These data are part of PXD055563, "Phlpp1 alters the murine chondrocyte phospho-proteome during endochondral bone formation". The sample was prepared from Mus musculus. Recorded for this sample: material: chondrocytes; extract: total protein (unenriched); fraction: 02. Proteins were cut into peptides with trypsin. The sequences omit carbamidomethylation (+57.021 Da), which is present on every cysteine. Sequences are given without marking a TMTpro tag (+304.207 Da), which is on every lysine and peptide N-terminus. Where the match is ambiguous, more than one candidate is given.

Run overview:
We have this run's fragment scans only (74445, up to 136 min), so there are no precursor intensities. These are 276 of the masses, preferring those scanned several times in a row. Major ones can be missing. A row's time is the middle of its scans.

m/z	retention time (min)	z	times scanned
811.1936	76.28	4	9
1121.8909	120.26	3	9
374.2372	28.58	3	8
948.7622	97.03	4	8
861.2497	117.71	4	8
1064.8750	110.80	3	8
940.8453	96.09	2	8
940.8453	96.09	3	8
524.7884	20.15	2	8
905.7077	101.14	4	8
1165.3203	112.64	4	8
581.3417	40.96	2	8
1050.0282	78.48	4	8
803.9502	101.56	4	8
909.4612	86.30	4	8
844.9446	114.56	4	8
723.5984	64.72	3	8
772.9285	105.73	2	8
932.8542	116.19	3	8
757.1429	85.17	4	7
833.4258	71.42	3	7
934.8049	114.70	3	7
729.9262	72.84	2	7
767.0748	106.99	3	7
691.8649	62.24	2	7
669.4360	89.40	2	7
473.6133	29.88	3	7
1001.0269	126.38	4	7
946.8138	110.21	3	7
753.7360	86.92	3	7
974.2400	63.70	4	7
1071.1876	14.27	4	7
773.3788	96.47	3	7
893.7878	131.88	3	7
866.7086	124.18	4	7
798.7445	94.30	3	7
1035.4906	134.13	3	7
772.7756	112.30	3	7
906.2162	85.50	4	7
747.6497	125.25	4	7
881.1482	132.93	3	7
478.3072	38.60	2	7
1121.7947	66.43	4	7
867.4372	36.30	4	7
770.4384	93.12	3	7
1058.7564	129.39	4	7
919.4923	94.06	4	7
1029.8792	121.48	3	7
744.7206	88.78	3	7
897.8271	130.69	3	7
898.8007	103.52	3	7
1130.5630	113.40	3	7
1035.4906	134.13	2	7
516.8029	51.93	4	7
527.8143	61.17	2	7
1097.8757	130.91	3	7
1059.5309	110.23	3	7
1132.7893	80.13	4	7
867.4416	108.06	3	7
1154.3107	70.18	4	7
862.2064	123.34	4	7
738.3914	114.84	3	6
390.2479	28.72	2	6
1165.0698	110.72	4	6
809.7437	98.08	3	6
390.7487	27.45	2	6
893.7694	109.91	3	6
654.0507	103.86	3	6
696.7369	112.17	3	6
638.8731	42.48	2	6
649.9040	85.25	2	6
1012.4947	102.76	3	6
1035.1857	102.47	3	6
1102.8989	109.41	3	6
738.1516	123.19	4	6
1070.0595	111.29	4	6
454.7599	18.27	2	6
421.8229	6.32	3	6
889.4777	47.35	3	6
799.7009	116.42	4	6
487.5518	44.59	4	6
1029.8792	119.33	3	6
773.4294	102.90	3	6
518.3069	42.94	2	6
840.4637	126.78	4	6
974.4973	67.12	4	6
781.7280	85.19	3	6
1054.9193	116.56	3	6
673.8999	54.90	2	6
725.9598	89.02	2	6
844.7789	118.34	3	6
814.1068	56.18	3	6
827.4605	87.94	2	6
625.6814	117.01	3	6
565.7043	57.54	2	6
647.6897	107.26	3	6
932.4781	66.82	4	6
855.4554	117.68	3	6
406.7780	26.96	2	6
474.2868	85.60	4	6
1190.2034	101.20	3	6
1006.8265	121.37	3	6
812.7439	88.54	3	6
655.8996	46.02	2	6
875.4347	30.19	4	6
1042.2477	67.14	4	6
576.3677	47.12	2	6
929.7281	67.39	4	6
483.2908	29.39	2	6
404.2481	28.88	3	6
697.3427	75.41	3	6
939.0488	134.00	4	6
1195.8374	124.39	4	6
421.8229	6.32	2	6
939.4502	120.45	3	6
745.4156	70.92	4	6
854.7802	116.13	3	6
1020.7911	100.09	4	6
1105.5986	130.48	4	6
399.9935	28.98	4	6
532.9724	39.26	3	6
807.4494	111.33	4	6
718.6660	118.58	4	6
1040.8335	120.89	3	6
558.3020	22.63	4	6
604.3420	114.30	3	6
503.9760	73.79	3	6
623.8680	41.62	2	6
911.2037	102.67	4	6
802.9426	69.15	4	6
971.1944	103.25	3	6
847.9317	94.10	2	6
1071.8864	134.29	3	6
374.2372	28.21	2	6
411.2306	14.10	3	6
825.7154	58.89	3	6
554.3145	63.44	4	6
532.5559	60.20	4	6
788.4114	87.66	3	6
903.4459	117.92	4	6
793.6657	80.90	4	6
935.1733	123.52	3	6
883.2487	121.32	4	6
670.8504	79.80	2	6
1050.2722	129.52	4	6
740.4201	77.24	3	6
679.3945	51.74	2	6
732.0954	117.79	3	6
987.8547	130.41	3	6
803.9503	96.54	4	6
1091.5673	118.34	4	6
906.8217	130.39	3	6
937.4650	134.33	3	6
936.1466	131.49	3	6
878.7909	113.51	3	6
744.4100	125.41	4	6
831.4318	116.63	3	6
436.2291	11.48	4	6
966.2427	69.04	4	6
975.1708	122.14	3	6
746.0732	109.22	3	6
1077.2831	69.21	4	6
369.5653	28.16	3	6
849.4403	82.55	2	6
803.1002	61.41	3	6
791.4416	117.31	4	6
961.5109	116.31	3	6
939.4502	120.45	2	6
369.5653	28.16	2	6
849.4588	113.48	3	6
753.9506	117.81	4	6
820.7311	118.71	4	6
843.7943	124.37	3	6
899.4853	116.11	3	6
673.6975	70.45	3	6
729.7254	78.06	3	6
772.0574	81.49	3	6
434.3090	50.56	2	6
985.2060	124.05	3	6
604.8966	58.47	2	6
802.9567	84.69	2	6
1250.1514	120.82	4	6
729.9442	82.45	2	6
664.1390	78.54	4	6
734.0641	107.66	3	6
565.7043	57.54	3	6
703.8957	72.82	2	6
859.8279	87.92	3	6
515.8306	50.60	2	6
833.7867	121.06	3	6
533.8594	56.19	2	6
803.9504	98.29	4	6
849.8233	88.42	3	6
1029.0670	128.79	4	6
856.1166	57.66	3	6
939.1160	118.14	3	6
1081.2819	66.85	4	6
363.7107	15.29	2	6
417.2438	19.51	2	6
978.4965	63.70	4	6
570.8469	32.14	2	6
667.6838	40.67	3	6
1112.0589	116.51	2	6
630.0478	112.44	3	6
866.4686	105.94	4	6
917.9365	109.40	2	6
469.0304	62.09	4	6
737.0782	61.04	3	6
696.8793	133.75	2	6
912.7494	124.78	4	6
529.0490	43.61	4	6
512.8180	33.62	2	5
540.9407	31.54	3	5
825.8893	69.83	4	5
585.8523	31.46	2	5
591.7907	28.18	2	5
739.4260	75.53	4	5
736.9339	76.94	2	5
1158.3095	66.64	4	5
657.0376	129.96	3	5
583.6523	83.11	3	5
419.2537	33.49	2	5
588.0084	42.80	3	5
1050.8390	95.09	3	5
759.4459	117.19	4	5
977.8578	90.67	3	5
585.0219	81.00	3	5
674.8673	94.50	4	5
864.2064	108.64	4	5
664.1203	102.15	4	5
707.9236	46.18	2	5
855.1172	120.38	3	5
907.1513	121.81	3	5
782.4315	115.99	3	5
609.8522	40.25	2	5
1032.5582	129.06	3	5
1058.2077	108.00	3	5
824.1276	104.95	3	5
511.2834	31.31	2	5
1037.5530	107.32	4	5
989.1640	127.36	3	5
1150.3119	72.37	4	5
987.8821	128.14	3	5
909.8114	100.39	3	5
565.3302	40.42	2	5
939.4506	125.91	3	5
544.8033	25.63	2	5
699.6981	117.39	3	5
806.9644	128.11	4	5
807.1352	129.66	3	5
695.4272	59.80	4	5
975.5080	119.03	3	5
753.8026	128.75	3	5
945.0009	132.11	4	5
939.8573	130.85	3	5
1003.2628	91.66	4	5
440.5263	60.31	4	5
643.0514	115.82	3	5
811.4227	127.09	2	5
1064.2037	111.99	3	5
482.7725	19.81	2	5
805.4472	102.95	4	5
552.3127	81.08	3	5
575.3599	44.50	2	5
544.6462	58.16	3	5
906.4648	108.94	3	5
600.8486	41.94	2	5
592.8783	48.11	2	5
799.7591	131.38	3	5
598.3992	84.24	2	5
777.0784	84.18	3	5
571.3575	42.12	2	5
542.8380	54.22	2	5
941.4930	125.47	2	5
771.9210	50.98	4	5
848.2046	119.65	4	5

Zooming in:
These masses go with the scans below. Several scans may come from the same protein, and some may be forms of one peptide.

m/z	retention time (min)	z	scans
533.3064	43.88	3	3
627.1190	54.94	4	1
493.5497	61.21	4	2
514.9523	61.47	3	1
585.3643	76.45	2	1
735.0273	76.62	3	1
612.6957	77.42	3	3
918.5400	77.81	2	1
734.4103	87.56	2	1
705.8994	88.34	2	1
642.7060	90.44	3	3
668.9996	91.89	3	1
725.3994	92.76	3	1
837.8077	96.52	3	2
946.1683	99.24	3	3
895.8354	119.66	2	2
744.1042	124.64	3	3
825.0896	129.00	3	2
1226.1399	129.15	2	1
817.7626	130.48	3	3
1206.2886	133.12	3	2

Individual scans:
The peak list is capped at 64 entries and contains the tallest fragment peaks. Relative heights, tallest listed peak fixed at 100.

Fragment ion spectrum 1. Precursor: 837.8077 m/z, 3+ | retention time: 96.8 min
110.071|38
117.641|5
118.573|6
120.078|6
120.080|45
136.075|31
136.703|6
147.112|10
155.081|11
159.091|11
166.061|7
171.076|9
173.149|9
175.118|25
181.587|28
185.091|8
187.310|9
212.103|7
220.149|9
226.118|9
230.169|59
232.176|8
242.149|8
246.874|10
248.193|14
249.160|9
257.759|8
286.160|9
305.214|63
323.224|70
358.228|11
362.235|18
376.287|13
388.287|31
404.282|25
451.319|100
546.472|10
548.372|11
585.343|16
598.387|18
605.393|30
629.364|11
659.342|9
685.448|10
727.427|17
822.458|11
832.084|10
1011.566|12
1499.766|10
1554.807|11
Hits:
1) GYKPDSIMGNLEFK 0.99
Protein: ATP-dependent translocase ABCB1 (Abcb1b, P06795)
Annotation:
mz,ion
120.080,immonium F
136.075,immonium Y
305.214,whole tag
362.235,b(1)+
451.319,y(1)+
585.343,b(5)++
598.387,y(2)+
727.427,y(3)+
1554.807,y(11)+

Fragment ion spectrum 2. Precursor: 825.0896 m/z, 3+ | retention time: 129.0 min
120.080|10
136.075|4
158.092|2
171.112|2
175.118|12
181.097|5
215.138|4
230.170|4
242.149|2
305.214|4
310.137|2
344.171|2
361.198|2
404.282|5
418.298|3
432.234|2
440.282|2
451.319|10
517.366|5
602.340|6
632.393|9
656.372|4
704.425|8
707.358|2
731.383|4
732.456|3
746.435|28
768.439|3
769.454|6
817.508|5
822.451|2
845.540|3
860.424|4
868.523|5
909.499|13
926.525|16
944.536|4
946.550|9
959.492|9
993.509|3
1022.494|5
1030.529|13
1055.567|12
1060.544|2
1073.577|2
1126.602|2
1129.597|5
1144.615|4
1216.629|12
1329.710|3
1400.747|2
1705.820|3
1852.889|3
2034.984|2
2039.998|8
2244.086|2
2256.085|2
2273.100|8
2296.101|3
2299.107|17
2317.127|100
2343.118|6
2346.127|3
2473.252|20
Hits:
1) ESTVTLQQAEYEFLSFVR with a sodium ion in place of a proton (+21.982 Da) (unlocalised) 0.40
Protein: Oligoribonuclease, mitochondrial (Rexo2, Q9D8S4), if the peptide is right
Annotation:
mz,ion
120.080,immonium F
136.075,immonium Y
158.092,y(1)-NH3+
175.118,y(1)+
305.214,whole tag
768.439,y(6)+
822.451,b(5)+
1060.544,y(8)+
1705.820,b(12)+
1852.889,b(13)+
2034.984,b(15)-H2O+
2039.998,y(17)+
2473.252,prec+

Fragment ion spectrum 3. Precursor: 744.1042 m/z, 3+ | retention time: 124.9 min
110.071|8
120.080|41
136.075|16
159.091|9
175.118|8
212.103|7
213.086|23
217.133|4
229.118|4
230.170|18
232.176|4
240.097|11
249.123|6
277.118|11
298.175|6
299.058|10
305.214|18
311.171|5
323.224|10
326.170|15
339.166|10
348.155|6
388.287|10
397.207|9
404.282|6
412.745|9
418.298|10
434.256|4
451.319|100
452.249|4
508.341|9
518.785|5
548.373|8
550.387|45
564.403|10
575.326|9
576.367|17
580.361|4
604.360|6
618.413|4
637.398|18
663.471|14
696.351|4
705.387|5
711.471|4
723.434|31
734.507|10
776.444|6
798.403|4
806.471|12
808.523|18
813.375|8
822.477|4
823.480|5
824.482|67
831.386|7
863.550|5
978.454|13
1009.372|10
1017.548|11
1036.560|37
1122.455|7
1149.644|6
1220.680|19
Hits:
1) TGLFTPDLAFEAIVK 0.99
Protein: Dynamin-2 (Dnm2, P39054)
Annotation:
mz,ion
120.080,immonium F
213.086,internal PD
229.118,internal DL
249.123,internal FT
277.118,internal FE
305.214,whole tag
326.170,internal PDL
348.155,internal AFE
397.207,internal PDLA
451.319,y(1)+
548.373,a(3)+
550.387,y(2)+
576.367,b(3)+
663.471,y(3)+
723.434,b(4)+
734.507,y(4)+
806.471,b(5)-H2O+
824.482,b(5)+
863.550,y(5)+
1036.560,b(7)+
1149.644,b(8)+
1220.680,b(9)+

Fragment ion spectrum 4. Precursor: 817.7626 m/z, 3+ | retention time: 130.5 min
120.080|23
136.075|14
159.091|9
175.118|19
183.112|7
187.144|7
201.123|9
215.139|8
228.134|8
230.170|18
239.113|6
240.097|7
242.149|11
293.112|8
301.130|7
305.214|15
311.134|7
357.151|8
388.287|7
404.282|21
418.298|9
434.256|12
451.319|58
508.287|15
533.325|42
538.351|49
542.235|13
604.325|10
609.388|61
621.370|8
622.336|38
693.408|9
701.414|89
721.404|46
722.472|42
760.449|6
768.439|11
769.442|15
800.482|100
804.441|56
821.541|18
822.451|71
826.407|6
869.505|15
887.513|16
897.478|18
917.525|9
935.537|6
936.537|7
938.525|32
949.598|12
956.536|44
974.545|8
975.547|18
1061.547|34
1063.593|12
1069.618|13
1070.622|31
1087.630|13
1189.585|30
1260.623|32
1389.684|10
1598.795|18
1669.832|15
Hits:
1) ESTVTLQQAEYEFLSFVR 0.99
Protein: Oligoribonuclease, mitochondrial (Rexo2, Q9D8S4)
Annotation:
mz,ion
120.080,immonium F
136.075,immonium Y
175.118,y(1)+
305.214,whole tag
434.256,b(1)+
508.287,y(4)+
604.325,b(3)-H2O+
621.370,y(5)+
622.336,b(3)+
693.408,a(4)+
721.404,b(4)+
768.439,y(6)+
804.441,b(5)-H2O+
822.451,b(5)+
897.478,y(7)+
917.525,b(6)-H2O+
935.537,b(6)+
936.537,b(6)+ M+1
1063.593,b(7)+
1189.585,y(9)+
1260.623,y(10)+

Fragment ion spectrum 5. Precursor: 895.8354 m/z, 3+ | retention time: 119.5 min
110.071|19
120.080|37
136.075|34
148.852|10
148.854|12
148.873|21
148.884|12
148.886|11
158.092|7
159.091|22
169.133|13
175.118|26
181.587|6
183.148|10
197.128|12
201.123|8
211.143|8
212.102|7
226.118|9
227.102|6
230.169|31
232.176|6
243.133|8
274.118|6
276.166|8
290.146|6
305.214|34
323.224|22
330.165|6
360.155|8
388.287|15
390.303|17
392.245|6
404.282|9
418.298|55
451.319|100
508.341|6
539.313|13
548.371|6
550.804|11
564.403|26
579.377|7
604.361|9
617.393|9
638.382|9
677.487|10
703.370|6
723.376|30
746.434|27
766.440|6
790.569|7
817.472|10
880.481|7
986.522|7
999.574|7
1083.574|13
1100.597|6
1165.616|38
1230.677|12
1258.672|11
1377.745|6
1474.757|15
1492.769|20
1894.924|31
Hits: unassigned

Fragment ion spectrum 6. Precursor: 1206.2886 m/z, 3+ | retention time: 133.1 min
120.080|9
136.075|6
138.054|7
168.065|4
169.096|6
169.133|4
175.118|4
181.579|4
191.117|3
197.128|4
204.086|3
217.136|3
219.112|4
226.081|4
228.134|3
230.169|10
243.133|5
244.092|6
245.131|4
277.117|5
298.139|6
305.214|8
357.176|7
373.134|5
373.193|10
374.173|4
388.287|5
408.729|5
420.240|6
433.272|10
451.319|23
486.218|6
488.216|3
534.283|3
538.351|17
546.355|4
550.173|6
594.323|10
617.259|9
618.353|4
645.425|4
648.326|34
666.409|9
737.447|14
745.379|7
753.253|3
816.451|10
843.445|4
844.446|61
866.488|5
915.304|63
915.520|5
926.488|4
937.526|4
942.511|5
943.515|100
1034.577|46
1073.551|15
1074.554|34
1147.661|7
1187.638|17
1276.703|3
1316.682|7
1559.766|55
Hits:
1) DNNPVVMLENELMYGVAFELPAEAQSK 0.99
Protein: Pyruvate dehydrogenase E1 component subunit beta, mitochondrial (Pdhb, Q9D051)
Annotation:
mz,ion
120.080,immonium F
136.075,immonium Y
169.096,internal PA
169.133,internal PV-CO
191.117,internal AF-CO
197.128,internal PV
217.136,internal ML-CO
219.112,internal AF
226.081,internal EN-H2O
228.134,internal GVA
243.133,internal LE
244.092,internal EN
245.131,internal ML
277.117,internal FE
298.139,internal PAE
305.214,whole tag
357.176,internal LEN
373.134,internal ENE
374.173,internal MLE
420.240,b(1)+
451.319,y(1)+
486.218,internal LENE
488.216,internal MLEN
534.283,b(2)+
538.351,y(2)+
648.326,b(3)+
666.409,y(3)+
737.447,y(4)+
745.379,b(4)+
816.451,a(5)+
844.446,b(5)+
866.488,y(5)+
915.520,a(6)+
926.488,b(6)-NH3+
937.526,y(6)+
943.515,b(6)+
1034.577,y(7)+
1074.554,b(7)+
1147.661,y(8)+
1187.638,b(8)+
1276.703,y(9)+
1316.682,b(9)+
1559.766,b(11)+

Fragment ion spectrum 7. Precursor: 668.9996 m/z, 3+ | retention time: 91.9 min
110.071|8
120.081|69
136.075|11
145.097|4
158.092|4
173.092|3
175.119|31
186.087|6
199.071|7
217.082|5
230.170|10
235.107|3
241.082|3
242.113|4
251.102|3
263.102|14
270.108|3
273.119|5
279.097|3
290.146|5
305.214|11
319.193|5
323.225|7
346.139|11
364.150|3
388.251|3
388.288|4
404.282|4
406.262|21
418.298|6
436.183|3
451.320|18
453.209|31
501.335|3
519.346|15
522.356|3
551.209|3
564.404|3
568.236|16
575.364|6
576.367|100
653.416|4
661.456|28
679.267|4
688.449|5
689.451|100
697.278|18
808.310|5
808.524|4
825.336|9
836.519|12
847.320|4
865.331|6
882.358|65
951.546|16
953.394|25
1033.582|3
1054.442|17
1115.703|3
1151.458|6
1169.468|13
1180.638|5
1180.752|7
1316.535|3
Hits:
1) TLGLFDTAGQEDYDR 0.99
Protein: Cell division control protein 42 homolog (Cdc42, P60766)
Annotation:
mz,ion
120.081,immonium F
136.075,immonium Y
145.097,internal TA-CO
158.092,y(1)-NH3+
173.092,internal TA
175.119,y(1)+
186.087,internal GQ
199.071,internal DT-H2O
217.082,internal DT
235.107,internal FD-CO
251.102,internal DY-CO
263.102,internal FD
273.119,y(2)-NH3+
279.097,internal DY
290.146,y(2)+
305.214,whole tag
346.139,internal FDT-H2O
364.150,internal FDT
406.262,b(1)+
436.183,y(3)-NH3+
453.209,y(3)+
501.335,b(2)-H2O+
519.346,b(2)+
551.209,y(4)-NH3+
568.236,y(4)+
576.367,b(3)+
661.456,a(4)+
679.267,y(5)-H2O+
689.451,b(4)+
697.278,y(5)+
808.310,y(6)-NH3+
808.524,a(5)+
825.336,y(6)+
836.519,b(5)+
865.331,y(7)-NH3+
882.358,y(7)+
951.546,b(6)+
953.394,y(8)+
1054.442,y(9)+
1151.458,y(10)-H2O+
1169.468,y(10)+
1316.535,y(11)+

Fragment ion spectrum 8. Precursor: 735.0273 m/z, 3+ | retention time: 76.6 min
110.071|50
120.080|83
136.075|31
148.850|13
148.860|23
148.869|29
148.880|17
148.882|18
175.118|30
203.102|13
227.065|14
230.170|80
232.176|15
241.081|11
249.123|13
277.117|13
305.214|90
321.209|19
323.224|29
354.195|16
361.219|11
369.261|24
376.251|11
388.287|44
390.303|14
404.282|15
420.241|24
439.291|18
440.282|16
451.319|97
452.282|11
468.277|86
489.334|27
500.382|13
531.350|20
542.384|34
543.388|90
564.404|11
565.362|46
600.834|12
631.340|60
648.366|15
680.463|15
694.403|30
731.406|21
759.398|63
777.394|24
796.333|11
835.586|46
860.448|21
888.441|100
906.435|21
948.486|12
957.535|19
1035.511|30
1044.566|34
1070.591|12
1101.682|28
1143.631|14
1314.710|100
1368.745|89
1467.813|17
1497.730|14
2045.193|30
Hits:
1) YYQEFEDTEENK 0.99
Protein: ADP-ribosylation factor-like protein 2-binding protein (Arl2bp, Q9D385)
Annotation:
mz,ion
120.080,immonium F
136.075,immonium Y
305.214,whole tag
440.282,a(1)+
451.319,y(1)+
468.277,b(1)+
565.362,y(2)+
631.340,b(2)+
694.403,y(3)+
731.406,a(3)+
759.398,b(3)+
860.448,a(4)+
888.441,b(4)+
1035.511,b(5)+

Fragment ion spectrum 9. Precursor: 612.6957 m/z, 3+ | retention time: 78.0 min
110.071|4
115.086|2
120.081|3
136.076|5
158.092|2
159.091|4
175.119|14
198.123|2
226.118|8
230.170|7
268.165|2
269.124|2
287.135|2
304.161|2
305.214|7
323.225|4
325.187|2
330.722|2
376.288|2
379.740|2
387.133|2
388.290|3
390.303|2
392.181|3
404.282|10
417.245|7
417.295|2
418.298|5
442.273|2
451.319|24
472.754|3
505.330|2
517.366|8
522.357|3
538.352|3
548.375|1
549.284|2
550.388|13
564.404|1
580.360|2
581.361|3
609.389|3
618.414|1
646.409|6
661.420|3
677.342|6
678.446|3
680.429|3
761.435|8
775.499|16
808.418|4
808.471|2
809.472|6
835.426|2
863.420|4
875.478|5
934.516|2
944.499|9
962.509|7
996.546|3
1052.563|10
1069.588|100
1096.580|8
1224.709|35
Hits:
1) VLEDNSVPQVK 0.99
Protein: Pyruvate dehydrogenase E1 component subunit beta, mitochondrial (Pdhb, Q9D051)
Annotation:
mz,ion
305.214,whole tag
325.187,internal VPQ
376.288,a(1)+
379.740,y(4)-NH3++
404.282,b(1)+
451.319,y(1)+
517.366,b(2)+
550.388,y(2)+
618.414,a(3)+
646.409,b(3)+
661.420,y(3)-NH3+
678.446,y(3)+
761.435,b(4)+
775.499,y(4)+
875.478,b(5)+
934.516,a(6)+
944.499,b(6)-H2O+
962.509,b(6)+

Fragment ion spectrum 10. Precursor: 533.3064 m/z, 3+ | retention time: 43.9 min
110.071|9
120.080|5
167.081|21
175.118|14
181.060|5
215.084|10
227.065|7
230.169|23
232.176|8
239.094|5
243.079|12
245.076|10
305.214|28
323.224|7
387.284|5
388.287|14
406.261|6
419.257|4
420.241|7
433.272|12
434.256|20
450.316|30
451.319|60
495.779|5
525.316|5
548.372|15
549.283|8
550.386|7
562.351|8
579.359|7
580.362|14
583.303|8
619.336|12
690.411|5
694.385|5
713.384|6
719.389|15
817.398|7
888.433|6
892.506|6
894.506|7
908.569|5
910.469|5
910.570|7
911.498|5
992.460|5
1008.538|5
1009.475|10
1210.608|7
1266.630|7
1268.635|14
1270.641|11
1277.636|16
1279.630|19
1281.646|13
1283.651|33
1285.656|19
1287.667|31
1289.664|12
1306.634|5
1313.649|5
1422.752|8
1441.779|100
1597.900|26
Hits:
1) EDREALEK 0.95
Protein: Microfibrillar-associated protein 1A (Mfap1a, C0HKD8)
Annotation:
mz,ion
305.214,whole tag
406.261,a(1)+
434.256,b(1)+
451.319,y(1)+
525.316,y(6)++
549.283,b(2)+
562.351,y(2)-H2O+
580.362,y(2)+
817.398,b(4)-NH3+
888.433,b(5)-NH3+
1597.900,prec+

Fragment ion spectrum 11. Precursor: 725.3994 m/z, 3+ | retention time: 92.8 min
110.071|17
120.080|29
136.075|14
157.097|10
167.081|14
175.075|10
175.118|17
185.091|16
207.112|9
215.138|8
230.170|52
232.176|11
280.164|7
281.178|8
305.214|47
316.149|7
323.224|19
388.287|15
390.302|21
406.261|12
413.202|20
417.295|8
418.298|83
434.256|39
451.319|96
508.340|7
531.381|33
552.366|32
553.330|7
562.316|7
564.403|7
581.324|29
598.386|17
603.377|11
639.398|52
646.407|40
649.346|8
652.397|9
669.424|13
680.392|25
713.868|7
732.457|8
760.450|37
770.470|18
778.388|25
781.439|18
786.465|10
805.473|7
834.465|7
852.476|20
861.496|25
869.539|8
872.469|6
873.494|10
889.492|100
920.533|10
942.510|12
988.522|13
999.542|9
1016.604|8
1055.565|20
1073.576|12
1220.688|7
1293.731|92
Hits:
1) IIDNEPSIDSFSTK 0.99
Protein: ATP-dependent translocase ABCB1 (Abcb1b, P06795)
Annotation:
mz,ion
120.080,immonium F
157.097,internal PS-CO
167.081,internal PS-H2O
185.091,internal PS
305.214,whole tag
316.149,internal SID
390.302,a(1)+
413.202,internal PSID
418.298,b(1)+
451.319,y(1)+
531.381,b(2)+
552.366,y(2)+
639.398,y(3)+
646.407,b(3)+
732.457,a(4)+
760.450,b(4)+
786.465,y(4)+
861.496,a(5)+
872.469,b(5)-NH3+
873.494,y(5)+
889.492,b(5)+
988.522,y(6)+
1055.565,b(7)-H2O+
1073.576,b(7)+
Probably co-isolated: EFVTAFK (2+), giving b(2)+ 581.324, y(2)+ 598.386, y(3)+ 669.424, b(3)+ 680.392, y(4)+ 770.470, b(4)+ 781.439, b(5)+ 852.476, y(5)+ 869.539, b(6)+ 999.542, y(6)+ 1016.604

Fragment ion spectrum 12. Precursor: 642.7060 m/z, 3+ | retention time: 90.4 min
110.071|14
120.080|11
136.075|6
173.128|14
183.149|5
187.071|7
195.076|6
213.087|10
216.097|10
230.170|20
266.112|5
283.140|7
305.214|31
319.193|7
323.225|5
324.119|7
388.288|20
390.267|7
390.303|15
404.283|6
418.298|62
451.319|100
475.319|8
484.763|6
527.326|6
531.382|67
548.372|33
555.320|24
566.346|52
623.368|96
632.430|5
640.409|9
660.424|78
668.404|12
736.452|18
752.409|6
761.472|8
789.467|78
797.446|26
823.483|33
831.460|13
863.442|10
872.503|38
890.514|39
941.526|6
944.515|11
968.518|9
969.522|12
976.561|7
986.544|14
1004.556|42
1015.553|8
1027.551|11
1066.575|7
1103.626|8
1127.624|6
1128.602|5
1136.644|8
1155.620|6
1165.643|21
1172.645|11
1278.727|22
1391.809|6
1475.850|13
Hits:
1) ILEETNVSLGDK 0.99
Protein: Transport and Golgi organization protein 1 homolog (Mia3, Q8BI84)
Annotation:
mz,ion
216.097,internal TN
305.214,whole tag
390.303,a(1)+
418.298,b(1)+
451.319,y(1)+
531.382,b(2)+
566.346,y(2)+
623.368,y(3)+
632.430,a(3)+
660.424,b(3)+
736.452,y(4)+
761.472,a(4)+
789.467,b(4)+
823.483,y(5)+
872.503,b(5)-H2O+
890.514,b(5)+
976.561,a(6)+
986.544,b(6)-H2O+
1004.556,b(6)+
1103.626,b(7)+
1172.645,b(8)-H2O+

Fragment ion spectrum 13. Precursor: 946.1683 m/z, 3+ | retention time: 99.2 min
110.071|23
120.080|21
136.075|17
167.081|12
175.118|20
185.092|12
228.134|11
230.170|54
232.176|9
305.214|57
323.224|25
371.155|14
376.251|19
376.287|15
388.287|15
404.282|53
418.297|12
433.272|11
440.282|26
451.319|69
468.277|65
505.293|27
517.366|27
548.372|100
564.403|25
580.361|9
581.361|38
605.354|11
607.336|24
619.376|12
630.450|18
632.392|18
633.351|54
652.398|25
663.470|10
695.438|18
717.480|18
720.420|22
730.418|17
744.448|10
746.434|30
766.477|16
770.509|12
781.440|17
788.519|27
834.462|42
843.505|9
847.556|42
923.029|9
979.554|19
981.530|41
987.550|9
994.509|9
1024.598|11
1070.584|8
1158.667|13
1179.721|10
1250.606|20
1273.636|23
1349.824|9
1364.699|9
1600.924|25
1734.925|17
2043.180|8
Hits:
1) STNINFYEISSDENAPSVIK 0.90
Protein: Integrin alpha-2 (Itga2, Q62469)
Annotation:
mz,ion
120.080,immonium F
136.075,immonium Y
305.214,whole tag
451.319,y(1)+
564.403,y(2)+
607.336,b(3)+
663.470,y(3)+
720.420,b(4)+
834.462,b(5)+
847.556,y(5)+
981.530,b(6)+
1273.636,b(8)+
Probably co-isolated: VIDKDGIHNLENIAFPK (3+), giving b(2)+ 517.366, y(2)+ 548.372, b(3)+ 632.392, y(3)+ 695.438, y(4)+ 766.477, b(5)+ 1179.721, b(7)+ 1349.824, b(9)+ 1600.924

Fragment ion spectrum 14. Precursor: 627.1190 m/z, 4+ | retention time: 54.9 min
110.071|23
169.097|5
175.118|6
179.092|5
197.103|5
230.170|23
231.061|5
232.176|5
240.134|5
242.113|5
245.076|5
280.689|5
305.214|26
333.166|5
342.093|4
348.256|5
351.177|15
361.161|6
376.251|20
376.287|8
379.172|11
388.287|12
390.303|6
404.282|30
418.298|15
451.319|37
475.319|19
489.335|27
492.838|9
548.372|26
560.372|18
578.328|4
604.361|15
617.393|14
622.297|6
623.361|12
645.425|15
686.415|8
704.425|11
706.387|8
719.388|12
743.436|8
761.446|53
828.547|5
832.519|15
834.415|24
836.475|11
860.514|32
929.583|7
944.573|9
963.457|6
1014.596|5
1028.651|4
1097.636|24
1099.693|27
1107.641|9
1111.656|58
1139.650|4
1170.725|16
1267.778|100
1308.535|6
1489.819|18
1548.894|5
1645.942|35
Hits:
1) ALAGSGVPGSHPAAVAGRPPK 0.99
Protein: RNA exonuclease 4 (Rexo4, Q6PAQ4)
Annotation:
mz,ion
110.071,immonium H
169.097,internal PA
240.134,internal PAA
242.113,internal PGS
305.214,whole tag
348.256,a(1)+
376.251,b(1)+
379.172,internal PGSH
451.319,y(1)+
489.335,b(2)+
548.372,y(2)+
560.372,b(3)+
617.393,b(4)+
645.425,y(3)+
686.415,b(5)-H2O+
704.425,b(5)+
743.436,b(6)-H2O+
761.446,b(6)+
832.519,a(7)+
860.514,b(7)+
929.583,y(6)+
1014.596,b(9)+
1028.651,y(7)+
1099.693,y(8)+
1170.725,y(9)+
1267.778,y(10)+
1548.894,y(13)+
1645.942,y(14)+

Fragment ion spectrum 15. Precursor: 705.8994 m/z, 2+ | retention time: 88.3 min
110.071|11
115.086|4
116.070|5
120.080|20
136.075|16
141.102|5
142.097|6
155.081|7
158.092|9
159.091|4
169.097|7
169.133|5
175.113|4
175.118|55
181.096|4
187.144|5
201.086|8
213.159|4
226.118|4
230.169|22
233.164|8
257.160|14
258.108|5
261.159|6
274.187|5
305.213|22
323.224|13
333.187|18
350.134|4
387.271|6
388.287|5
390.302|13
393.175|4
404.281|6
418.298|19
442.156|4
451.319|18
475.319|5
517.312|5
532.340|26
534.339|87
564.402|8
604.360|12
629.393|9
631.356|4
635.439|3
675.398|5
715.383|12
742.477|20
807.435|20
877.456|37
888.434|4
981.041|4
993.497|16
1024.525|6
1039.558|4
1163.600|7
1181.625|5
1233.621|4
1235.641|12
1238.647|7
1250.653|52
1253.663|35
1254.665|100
Hits:
1) LGEASDFIVR 0.99
Protein: Reversion-inducing cysteine-rich protein with Kazal motifs (Reck, Q9Z0J1)
Annotation:
mz,ion
120.080,immonium F
158.092,y(1)-NH3+
175.118,y(1)+
257.160,y(2)-NH3+
258.108,internal GEA
274.187,y(2)+
305.213,whole tag
350.134,internal SDF
387.271,y(3)+
390.302,a(1)+
418.298,b(1)+
475.319,b(2)+
517.312,y(4)-NH3+
534.339,y(4)+
604.360,b(3)+
631.356,y(5)-H2O+
675.398,b(4)+
807.435,y(7)+
877.456,b(6)+
993.497,y(9)+
1024.525,b(7)+
Probably co-isolated: GLGPLAEAAAAGDGAAAAGAAR (3+), giving b(3)+ 532.340, b(4)+ 629.393, y(9)+ 715.383, b(5)+ 742.477

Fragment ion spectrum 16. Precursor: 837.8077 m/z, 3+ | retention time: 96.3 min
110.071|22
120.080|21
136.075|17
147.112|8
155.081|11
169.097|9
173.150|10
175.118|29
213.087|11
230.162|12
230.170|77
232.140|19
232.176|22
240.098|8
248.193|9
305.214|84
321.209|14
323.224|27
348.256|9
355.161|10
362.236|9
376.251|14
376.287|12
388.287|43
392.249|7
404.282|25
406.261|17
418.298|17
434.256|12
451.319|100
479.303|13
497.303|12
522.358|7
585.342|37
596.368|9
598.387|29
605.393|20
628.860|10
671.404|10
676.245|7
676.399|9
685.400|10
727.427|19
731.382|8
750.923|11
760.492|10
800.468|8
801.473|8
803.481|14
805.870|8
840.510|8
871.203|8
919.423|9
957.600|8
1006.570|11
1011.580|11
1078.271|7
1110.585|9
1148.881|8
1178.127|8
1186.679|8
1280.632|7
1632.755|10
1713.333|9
Same precursor as scan 1 and at about the same time. Shared peaks include that scan's b(1)+, b(5)++, y(1)+, y(2)+ and y(3)+.
Hits:
1) GYKPDSIMGNLEFK 0.99
Protein: ATP-dependent translocase ABCB1 (Abcb1b, P06795)
Annotation:
mz,ion
120.080,immonium F
136.075,immonium Y
305.214,whole tag
362.236,b(1)+
451.319,y(1)+
479.303,b(3)++
497.303,a(2)+
585.342,b(5)++
598.387,y(2)+
628.860,b(6)++
676.399,b(7)-H2O++
685.400,b(7)++
727.427,y(3)+
750.923,b(8)++
840.510,y(4)+
957.600,b(3)+
1011.580,y(6)+

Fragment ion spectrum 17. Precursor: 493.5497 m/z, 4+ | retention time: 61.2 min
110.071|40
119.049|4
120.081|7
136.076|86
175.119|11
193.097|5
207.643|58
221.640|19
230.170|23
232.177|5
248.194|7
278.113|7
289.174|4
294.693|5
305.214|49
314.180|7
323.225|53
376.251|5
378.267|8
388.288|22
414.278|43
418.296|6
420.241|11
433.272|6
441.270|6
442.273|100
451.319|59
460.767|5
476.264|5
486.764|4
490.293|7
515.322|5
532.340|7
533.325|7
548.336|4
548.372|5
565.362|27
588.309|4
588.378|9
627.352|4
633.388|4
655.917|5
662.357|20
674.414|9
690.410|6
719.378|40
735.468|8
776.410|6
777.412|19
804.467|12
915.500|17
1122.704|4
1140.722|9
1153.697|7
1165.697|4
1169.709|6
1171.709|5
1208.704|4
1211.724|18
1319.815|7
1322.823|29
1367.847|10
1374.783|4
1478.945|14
Hits: no reliable match

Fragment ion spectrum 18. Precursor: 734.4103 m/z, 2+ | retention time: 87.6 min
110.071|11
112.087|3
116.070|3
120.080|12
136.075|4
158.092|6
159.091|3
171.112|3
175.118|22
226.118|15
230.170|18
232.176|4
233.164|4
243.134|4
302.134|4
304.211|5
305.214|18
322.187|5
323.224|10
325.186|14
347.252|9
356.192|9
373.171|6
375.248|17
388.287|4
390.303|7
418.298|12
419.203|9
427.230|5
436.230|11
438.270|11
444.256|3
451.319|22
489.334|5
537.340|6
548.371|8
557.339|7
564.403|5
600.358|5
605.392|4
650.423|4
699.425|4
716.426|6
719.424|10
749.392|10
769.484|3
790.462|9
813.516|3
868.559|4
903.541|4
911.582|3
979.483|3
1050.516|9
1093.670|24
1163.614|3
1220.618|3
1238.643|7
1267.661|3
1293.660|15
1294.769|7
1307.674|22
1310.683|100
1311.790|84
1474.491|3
Hits:
1) IATEAIENFR 0.99
Protein: ATP-dependent translocase ABCB1 (Abcb1b, P06795) (or a close relative)
Annotation:
mz,ion
112.087,immonium R-NH3
120.080,immonium F
158.092,y(1)-NH3+
175.118,y(1)+
305.214,whole tag
322.187,y(2)+
390.303,a(1)+
418.298,b(1)+
419.203,y(3)-NH3+
436.230,y(3)+
489.334,b(2)+
719.424,b(4)+
749.392,y(6)+
790.462,b(5)+
903.541,b(6)+
979.483,y(8)+
1050.516,y(9)+
Probably co-isolated: APQVLVLAPTR (2+), giving y(4)+ 444.256, y(5)+ 557.339, b(5)+ 813.516, y(8)+ 868.559, y(10)+ 1093.670

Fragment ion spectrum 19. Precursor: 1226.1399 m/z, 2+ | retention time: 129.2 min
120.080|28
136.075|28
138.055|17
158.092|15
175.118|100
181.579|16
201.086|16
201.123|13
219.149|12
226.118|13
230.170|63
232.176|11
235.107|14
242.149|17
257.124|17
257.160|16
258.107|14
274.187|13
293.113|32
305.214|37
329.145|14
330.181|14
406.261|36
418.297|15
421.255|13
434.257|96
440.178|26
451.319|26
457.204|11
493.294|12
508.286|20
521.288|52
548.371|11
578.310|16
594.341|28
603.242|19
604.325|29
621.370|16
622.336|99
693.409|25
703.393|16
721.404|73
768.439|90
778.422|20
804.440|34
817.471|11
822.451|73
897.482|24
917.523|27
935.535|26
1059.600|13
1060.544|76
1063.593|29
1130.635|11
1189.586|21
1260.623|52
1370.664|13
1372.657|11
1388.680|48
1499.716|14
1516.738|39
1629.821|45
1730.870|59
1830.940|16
The same neutral mass as scan 4, at another charge. Recurring here: scan 4's b(7)+, y(1)+, y(4)+, y(5)+, y(6)+, y(7)+, y(9)+ and y(10)+.
Hits:
1) ESTVTLQQAEYEFLSFVR 0.99
Protein: Oligoribonuclease, mitochondrial (Rexo2, Q9D8S4)
Annotation:
mz,ion
120.080,immonium F
136.075,immonium Y
158.092,y(1)-NH3+
175.118,y(1)+
201.086,internal AE
201.123,internal TV
235.107,internal SF
242.149,internal LQ
257.124,internal QQ
257.160,y(2)-NH3+
274.187,y(2)+
293.113,internal EY
305.214,whole tag
329.145,internal QAE
406.261,a(1)+
421.255,y(3)+
434.257,b(1)+
440.178,internal YEF
457.204,internal QQAE
493.294,a(2)+
508.286,y(4)+
521.288,b(2)+
594.341,a(3)+
604.325,b(3)-H2O+
621.370,y(5)+
622.336,b(3)+
693.409,a(4)+
703.393,b(4)-H2O+
721.404,b(4)+
768.439,y(6)+
804.440,b(5)-H2O+
822.451,b(5)+
897.482,y(7)+
917.523,b(6)-H2O+
935.535,b(6)+
1060.544,y(8)+
1063.593,b(7)+
1189.586,y(9)+
1260.623,y(10)+
1370.664,y(11)-H2O+
1388.680,y(11)+
1499.716,y(12)-NH3+
1516.738,y(12)+
1629.821,y(13)+
1730.870,y(14)+

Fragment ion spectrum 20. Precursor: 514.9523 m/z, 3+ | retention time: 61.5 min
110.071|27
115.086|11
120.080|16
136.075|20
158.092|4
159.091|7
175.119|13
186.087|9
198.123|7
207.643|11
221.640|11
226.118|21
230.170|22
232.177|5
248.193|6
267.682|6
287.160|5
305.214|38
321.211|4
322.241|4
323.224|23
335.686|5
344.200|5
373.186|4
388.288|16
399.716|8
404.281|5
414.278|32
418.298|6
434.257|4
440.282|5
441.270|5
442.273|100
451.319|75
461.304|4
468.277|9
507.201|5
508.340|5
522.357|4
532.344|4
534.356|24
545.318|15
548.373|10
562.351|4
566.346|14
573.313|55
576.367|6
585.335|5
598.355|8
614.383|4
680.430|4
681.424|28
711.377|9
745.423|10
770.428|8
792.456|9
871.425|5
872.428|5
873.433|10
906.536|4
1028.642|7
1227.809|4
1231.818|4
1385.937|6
Hits:
1) HMPQFM[Oxidation]K 0.99
Protein: Oligoribonuclease, mitochondrial (Rexo2, Q9D8S4)
Annotation:
mz,ion
110.071,immonium H
120.080,immonium F
198.123,internal PQ-CO
221.640,b(1)++
226.118,internal PQ
287.160,b(2)++
305.214,whole tag
335.686,b(3)++
373.186,internal PQF
399.716,b(4)++
414.278,a(1)+
442.273,b(1)+
451.319,y(1)+
534.356,y(2)-CH4SO+
545.318,a(2)+
573.313,b(2)+
598.355,y(2)+
681.424,y(3)-CH4SO+
745.423,y(3)+
906.536,y(5)-CH4SO+

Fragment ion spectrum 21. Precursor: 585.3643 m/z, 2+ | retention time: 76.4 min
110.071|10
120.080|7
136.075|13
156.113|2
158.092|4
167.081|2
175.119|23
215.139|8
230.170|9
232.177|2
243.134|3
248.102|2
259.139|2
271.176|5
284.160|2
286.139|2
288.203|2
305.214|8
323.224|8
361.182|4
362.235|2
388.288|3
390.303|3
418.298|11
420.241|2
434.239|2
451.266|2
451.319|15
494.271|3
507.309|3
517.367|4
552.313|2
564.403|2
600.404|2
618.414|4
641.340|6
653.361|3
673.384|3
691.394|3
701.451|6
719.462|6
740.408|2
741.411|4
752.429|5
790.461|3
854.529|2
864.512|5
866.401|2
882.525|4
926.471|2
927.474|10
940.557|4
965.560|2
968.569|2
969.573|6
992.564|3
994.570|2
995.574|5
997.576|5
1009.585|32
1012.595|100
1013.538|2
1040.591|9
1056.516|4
Hits:
1) IVTTYIR 0.99
Protein: Dynamin-2 (Dnm2, P39054)
Annotation:
mz,ion
136.075,immonium Y
158.092,y(1)-NH3+
175.119,y(1)+
271.176,y(2)-NH3+
288.203,y(2)+
305.214,whole tag
390.303,a(1)+
418.298,b(1)+
434.239,y(3)-NH3+
451.266,y(3)+
517.367,b(2)+
552.313,y(4)+
600.404,b(3)-H2O+
618.414,b(3)+
653.361,y(5)+
701.451,b(4)-H2O+
719.462,b(4)+
752.429,y(6)+
854.529,a(5)+
864.512,b(5)-H2O+
882.525,b(5)+

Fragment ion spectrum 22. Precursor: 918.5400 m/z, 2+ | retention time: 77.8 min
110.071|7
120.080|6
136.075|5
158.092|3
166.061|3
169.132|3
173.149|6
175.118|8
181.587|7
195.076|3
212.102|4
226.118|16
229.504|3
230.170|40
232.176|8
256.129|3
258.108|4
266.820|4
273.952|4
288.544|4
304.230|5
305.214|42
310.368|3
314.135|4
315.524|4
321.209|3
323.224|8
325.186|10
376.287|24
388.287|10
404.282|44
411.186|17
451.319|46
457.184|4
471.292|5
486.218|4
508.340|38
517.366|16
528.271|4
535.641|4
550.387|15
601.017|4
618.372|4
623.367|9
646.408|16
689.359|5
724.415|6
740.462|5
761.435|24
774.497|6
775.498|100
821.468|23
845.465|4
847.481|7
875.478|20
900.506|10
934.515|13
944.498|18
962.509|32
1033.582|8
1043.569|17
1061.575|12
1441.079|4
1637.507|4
Same neutral mass as scan 9, in a different charge state and at about the same time. The peaks in common include scan 9's b(2)+, b(3)+, b(4)+, b(5)+, b(6)+, y(1)+, y(2)+ and y(4)+.
Hits:
1) VLEDNSVPQVK 0.99
Protein: Pyruvate dehydrogenase E1 component subunit beta, mitochondrial (Pdhb, Q9D051)
Annotation:
mz,ion
226.118,internal PQ
305.214,whole tag
325.186,internal VPQ
376.287,a(1)+
404.282,b(1)+
451.319,y(1)+
517.366,b(2)+
550.387,y(2)+
646.408,b(3)+
761.435,b(4)+
775.498,y(4)+
847.481,a(5)+
875.478,b(5)+
934.515,a(6)+
944.498,b(6)-H2O+
962.509,b(6)+
1033.582,a(7)+
1043.569,b(7)-H2O+
1061.575,b(7)+

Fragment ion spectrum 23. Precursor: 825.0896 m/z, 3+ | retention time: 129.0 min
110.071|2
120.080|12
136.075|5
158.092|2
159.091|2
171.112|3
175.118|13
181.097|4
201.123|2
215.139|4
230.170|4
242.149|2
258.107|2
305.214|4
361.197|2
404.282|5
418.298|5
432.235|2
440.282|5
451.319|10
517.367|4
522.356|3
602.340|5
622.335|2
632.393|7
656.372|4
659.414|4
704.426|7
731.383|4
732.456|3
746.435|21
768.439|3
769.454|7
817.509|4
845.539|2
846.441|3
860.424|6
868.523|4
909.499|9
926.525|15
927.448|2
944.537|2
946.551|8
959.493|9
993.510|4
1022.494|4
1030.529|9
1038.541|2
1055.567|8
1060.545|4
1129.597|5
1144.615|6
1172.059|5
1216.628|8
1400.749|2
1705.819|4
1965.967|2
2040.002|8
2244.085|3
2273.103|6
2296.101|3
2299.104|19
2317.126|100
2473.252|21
Hits:
1) ESTVTLQQAEYEFLSFVR with a sodium ion in place of a proton (+21.982 Da) (unlocalised) 0.40
Protein: Oligoribonuclease, mitochondrial (Rexo2, Q9D8S4), if the peptide is right
Annotation:
mz,ion
120.080,immonium F
136.075,immonium Y
158.092,y(1)-NH3+
175.118,y(1)+
305.214,whole tag
622.335,b(3)+
768.439,y(6)+
1060.545,y(8)+
1705.819,b(12)+
1965.967,b(14)+
2040.002,y(17)+
2473.252,prec+

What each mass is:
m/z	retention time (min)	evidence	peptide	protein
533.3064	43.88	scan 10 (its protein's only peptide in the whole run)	EDREALEK	Mfap1a (rests on one peptide)
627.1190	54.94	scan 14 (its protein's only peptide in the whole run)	ALAGSGVPGSHPAAVAGRPPK	Rexo4 (rests on one peptide)
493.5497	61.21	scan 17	not assigned	-
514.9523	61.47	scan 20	HMPQFM[Oxidation]K	Rexo2
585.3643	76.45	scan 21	IVTTYIR	Dnm2
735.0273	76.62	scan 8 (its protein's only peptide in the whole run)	YYQEFEDTEENK	Arl2bp (rests on one peptide)
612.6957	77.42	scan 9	VLEDNSVPQVK	Pdhb
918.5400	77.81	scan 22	VLEDNSVPQVK	Pdhb
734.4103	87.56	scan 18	IATEAIENFR	Abcb1b (or a close relative)
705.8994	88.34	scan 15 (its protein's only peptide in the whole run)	LGEASDFIVR	Reck (rests on one peptide)
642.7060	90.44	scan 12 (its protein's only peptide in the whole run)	ILEETNVSLGDK	Mia3 (rests on one peptide)
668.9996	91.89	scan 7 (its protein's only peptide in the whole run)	TLGLFDTAGQEDYDR	Cdc42 (rests on one peptide)
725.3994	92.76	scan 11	IIDNEPSIDSFSTK	Abcb1b
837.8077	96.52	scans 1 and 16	GYKPDSIMGNLEFK	Abcb1b
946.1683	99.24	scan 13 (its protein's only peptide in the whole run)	STNINFYEISSDENAPSVIK	Itga2 (rests on one peptide)
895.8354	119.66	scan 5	not assigned	-
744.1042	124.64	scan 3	TGLFTPDLAFEAIVK	Dnm2
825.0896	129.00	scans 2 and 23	ESTVTLQQAEYEFLSFVR + a sodium ion in place of a proton (+21.982 Da) (site open) (only a guess)	Rexo2, if the peptide is right
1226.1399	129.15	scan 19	ESTVTLQQAEYEFLSFVR	Rexo2
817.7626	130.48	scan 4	ESTVTLQQAEYEFLSFVR	Rexo2
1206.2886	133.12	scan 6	DNNPVVMLENELMYGVAFELPAEAQSK	Pdhb

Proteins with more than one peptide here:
- Scans 1, 11, 16 and 18: 3 peptides of ATP-dependent translocase ABCB1 (Abcb1b, P06795). These scans cover residues 367-394 and 894-903 of its 1276 residues. 1 of the peptides could also come from a close relative.
- Scans 3 and 21: 2 peptides of Dynamin-2 (Dnm2, P39054). These scans cover residues 400-414 and 459-465 of its 870 residues.
- Scans 4, 19 and 20: 2 peptides of Oligoribonuclease, mitochondrial (Rexo2, Q9D8S4). These scans cover residues 112-129 and 154-160 of its 237 residues. Scans 2 and 23 may belong here too.
- Scans 6, 9 and 22: 2 peptides of Pyruvate dehydrogenase E1 component subunit beta, mitochondrial (Pdhb, Q9D051). These scans cover residues 193-219 and 337-347 of its 359 residues.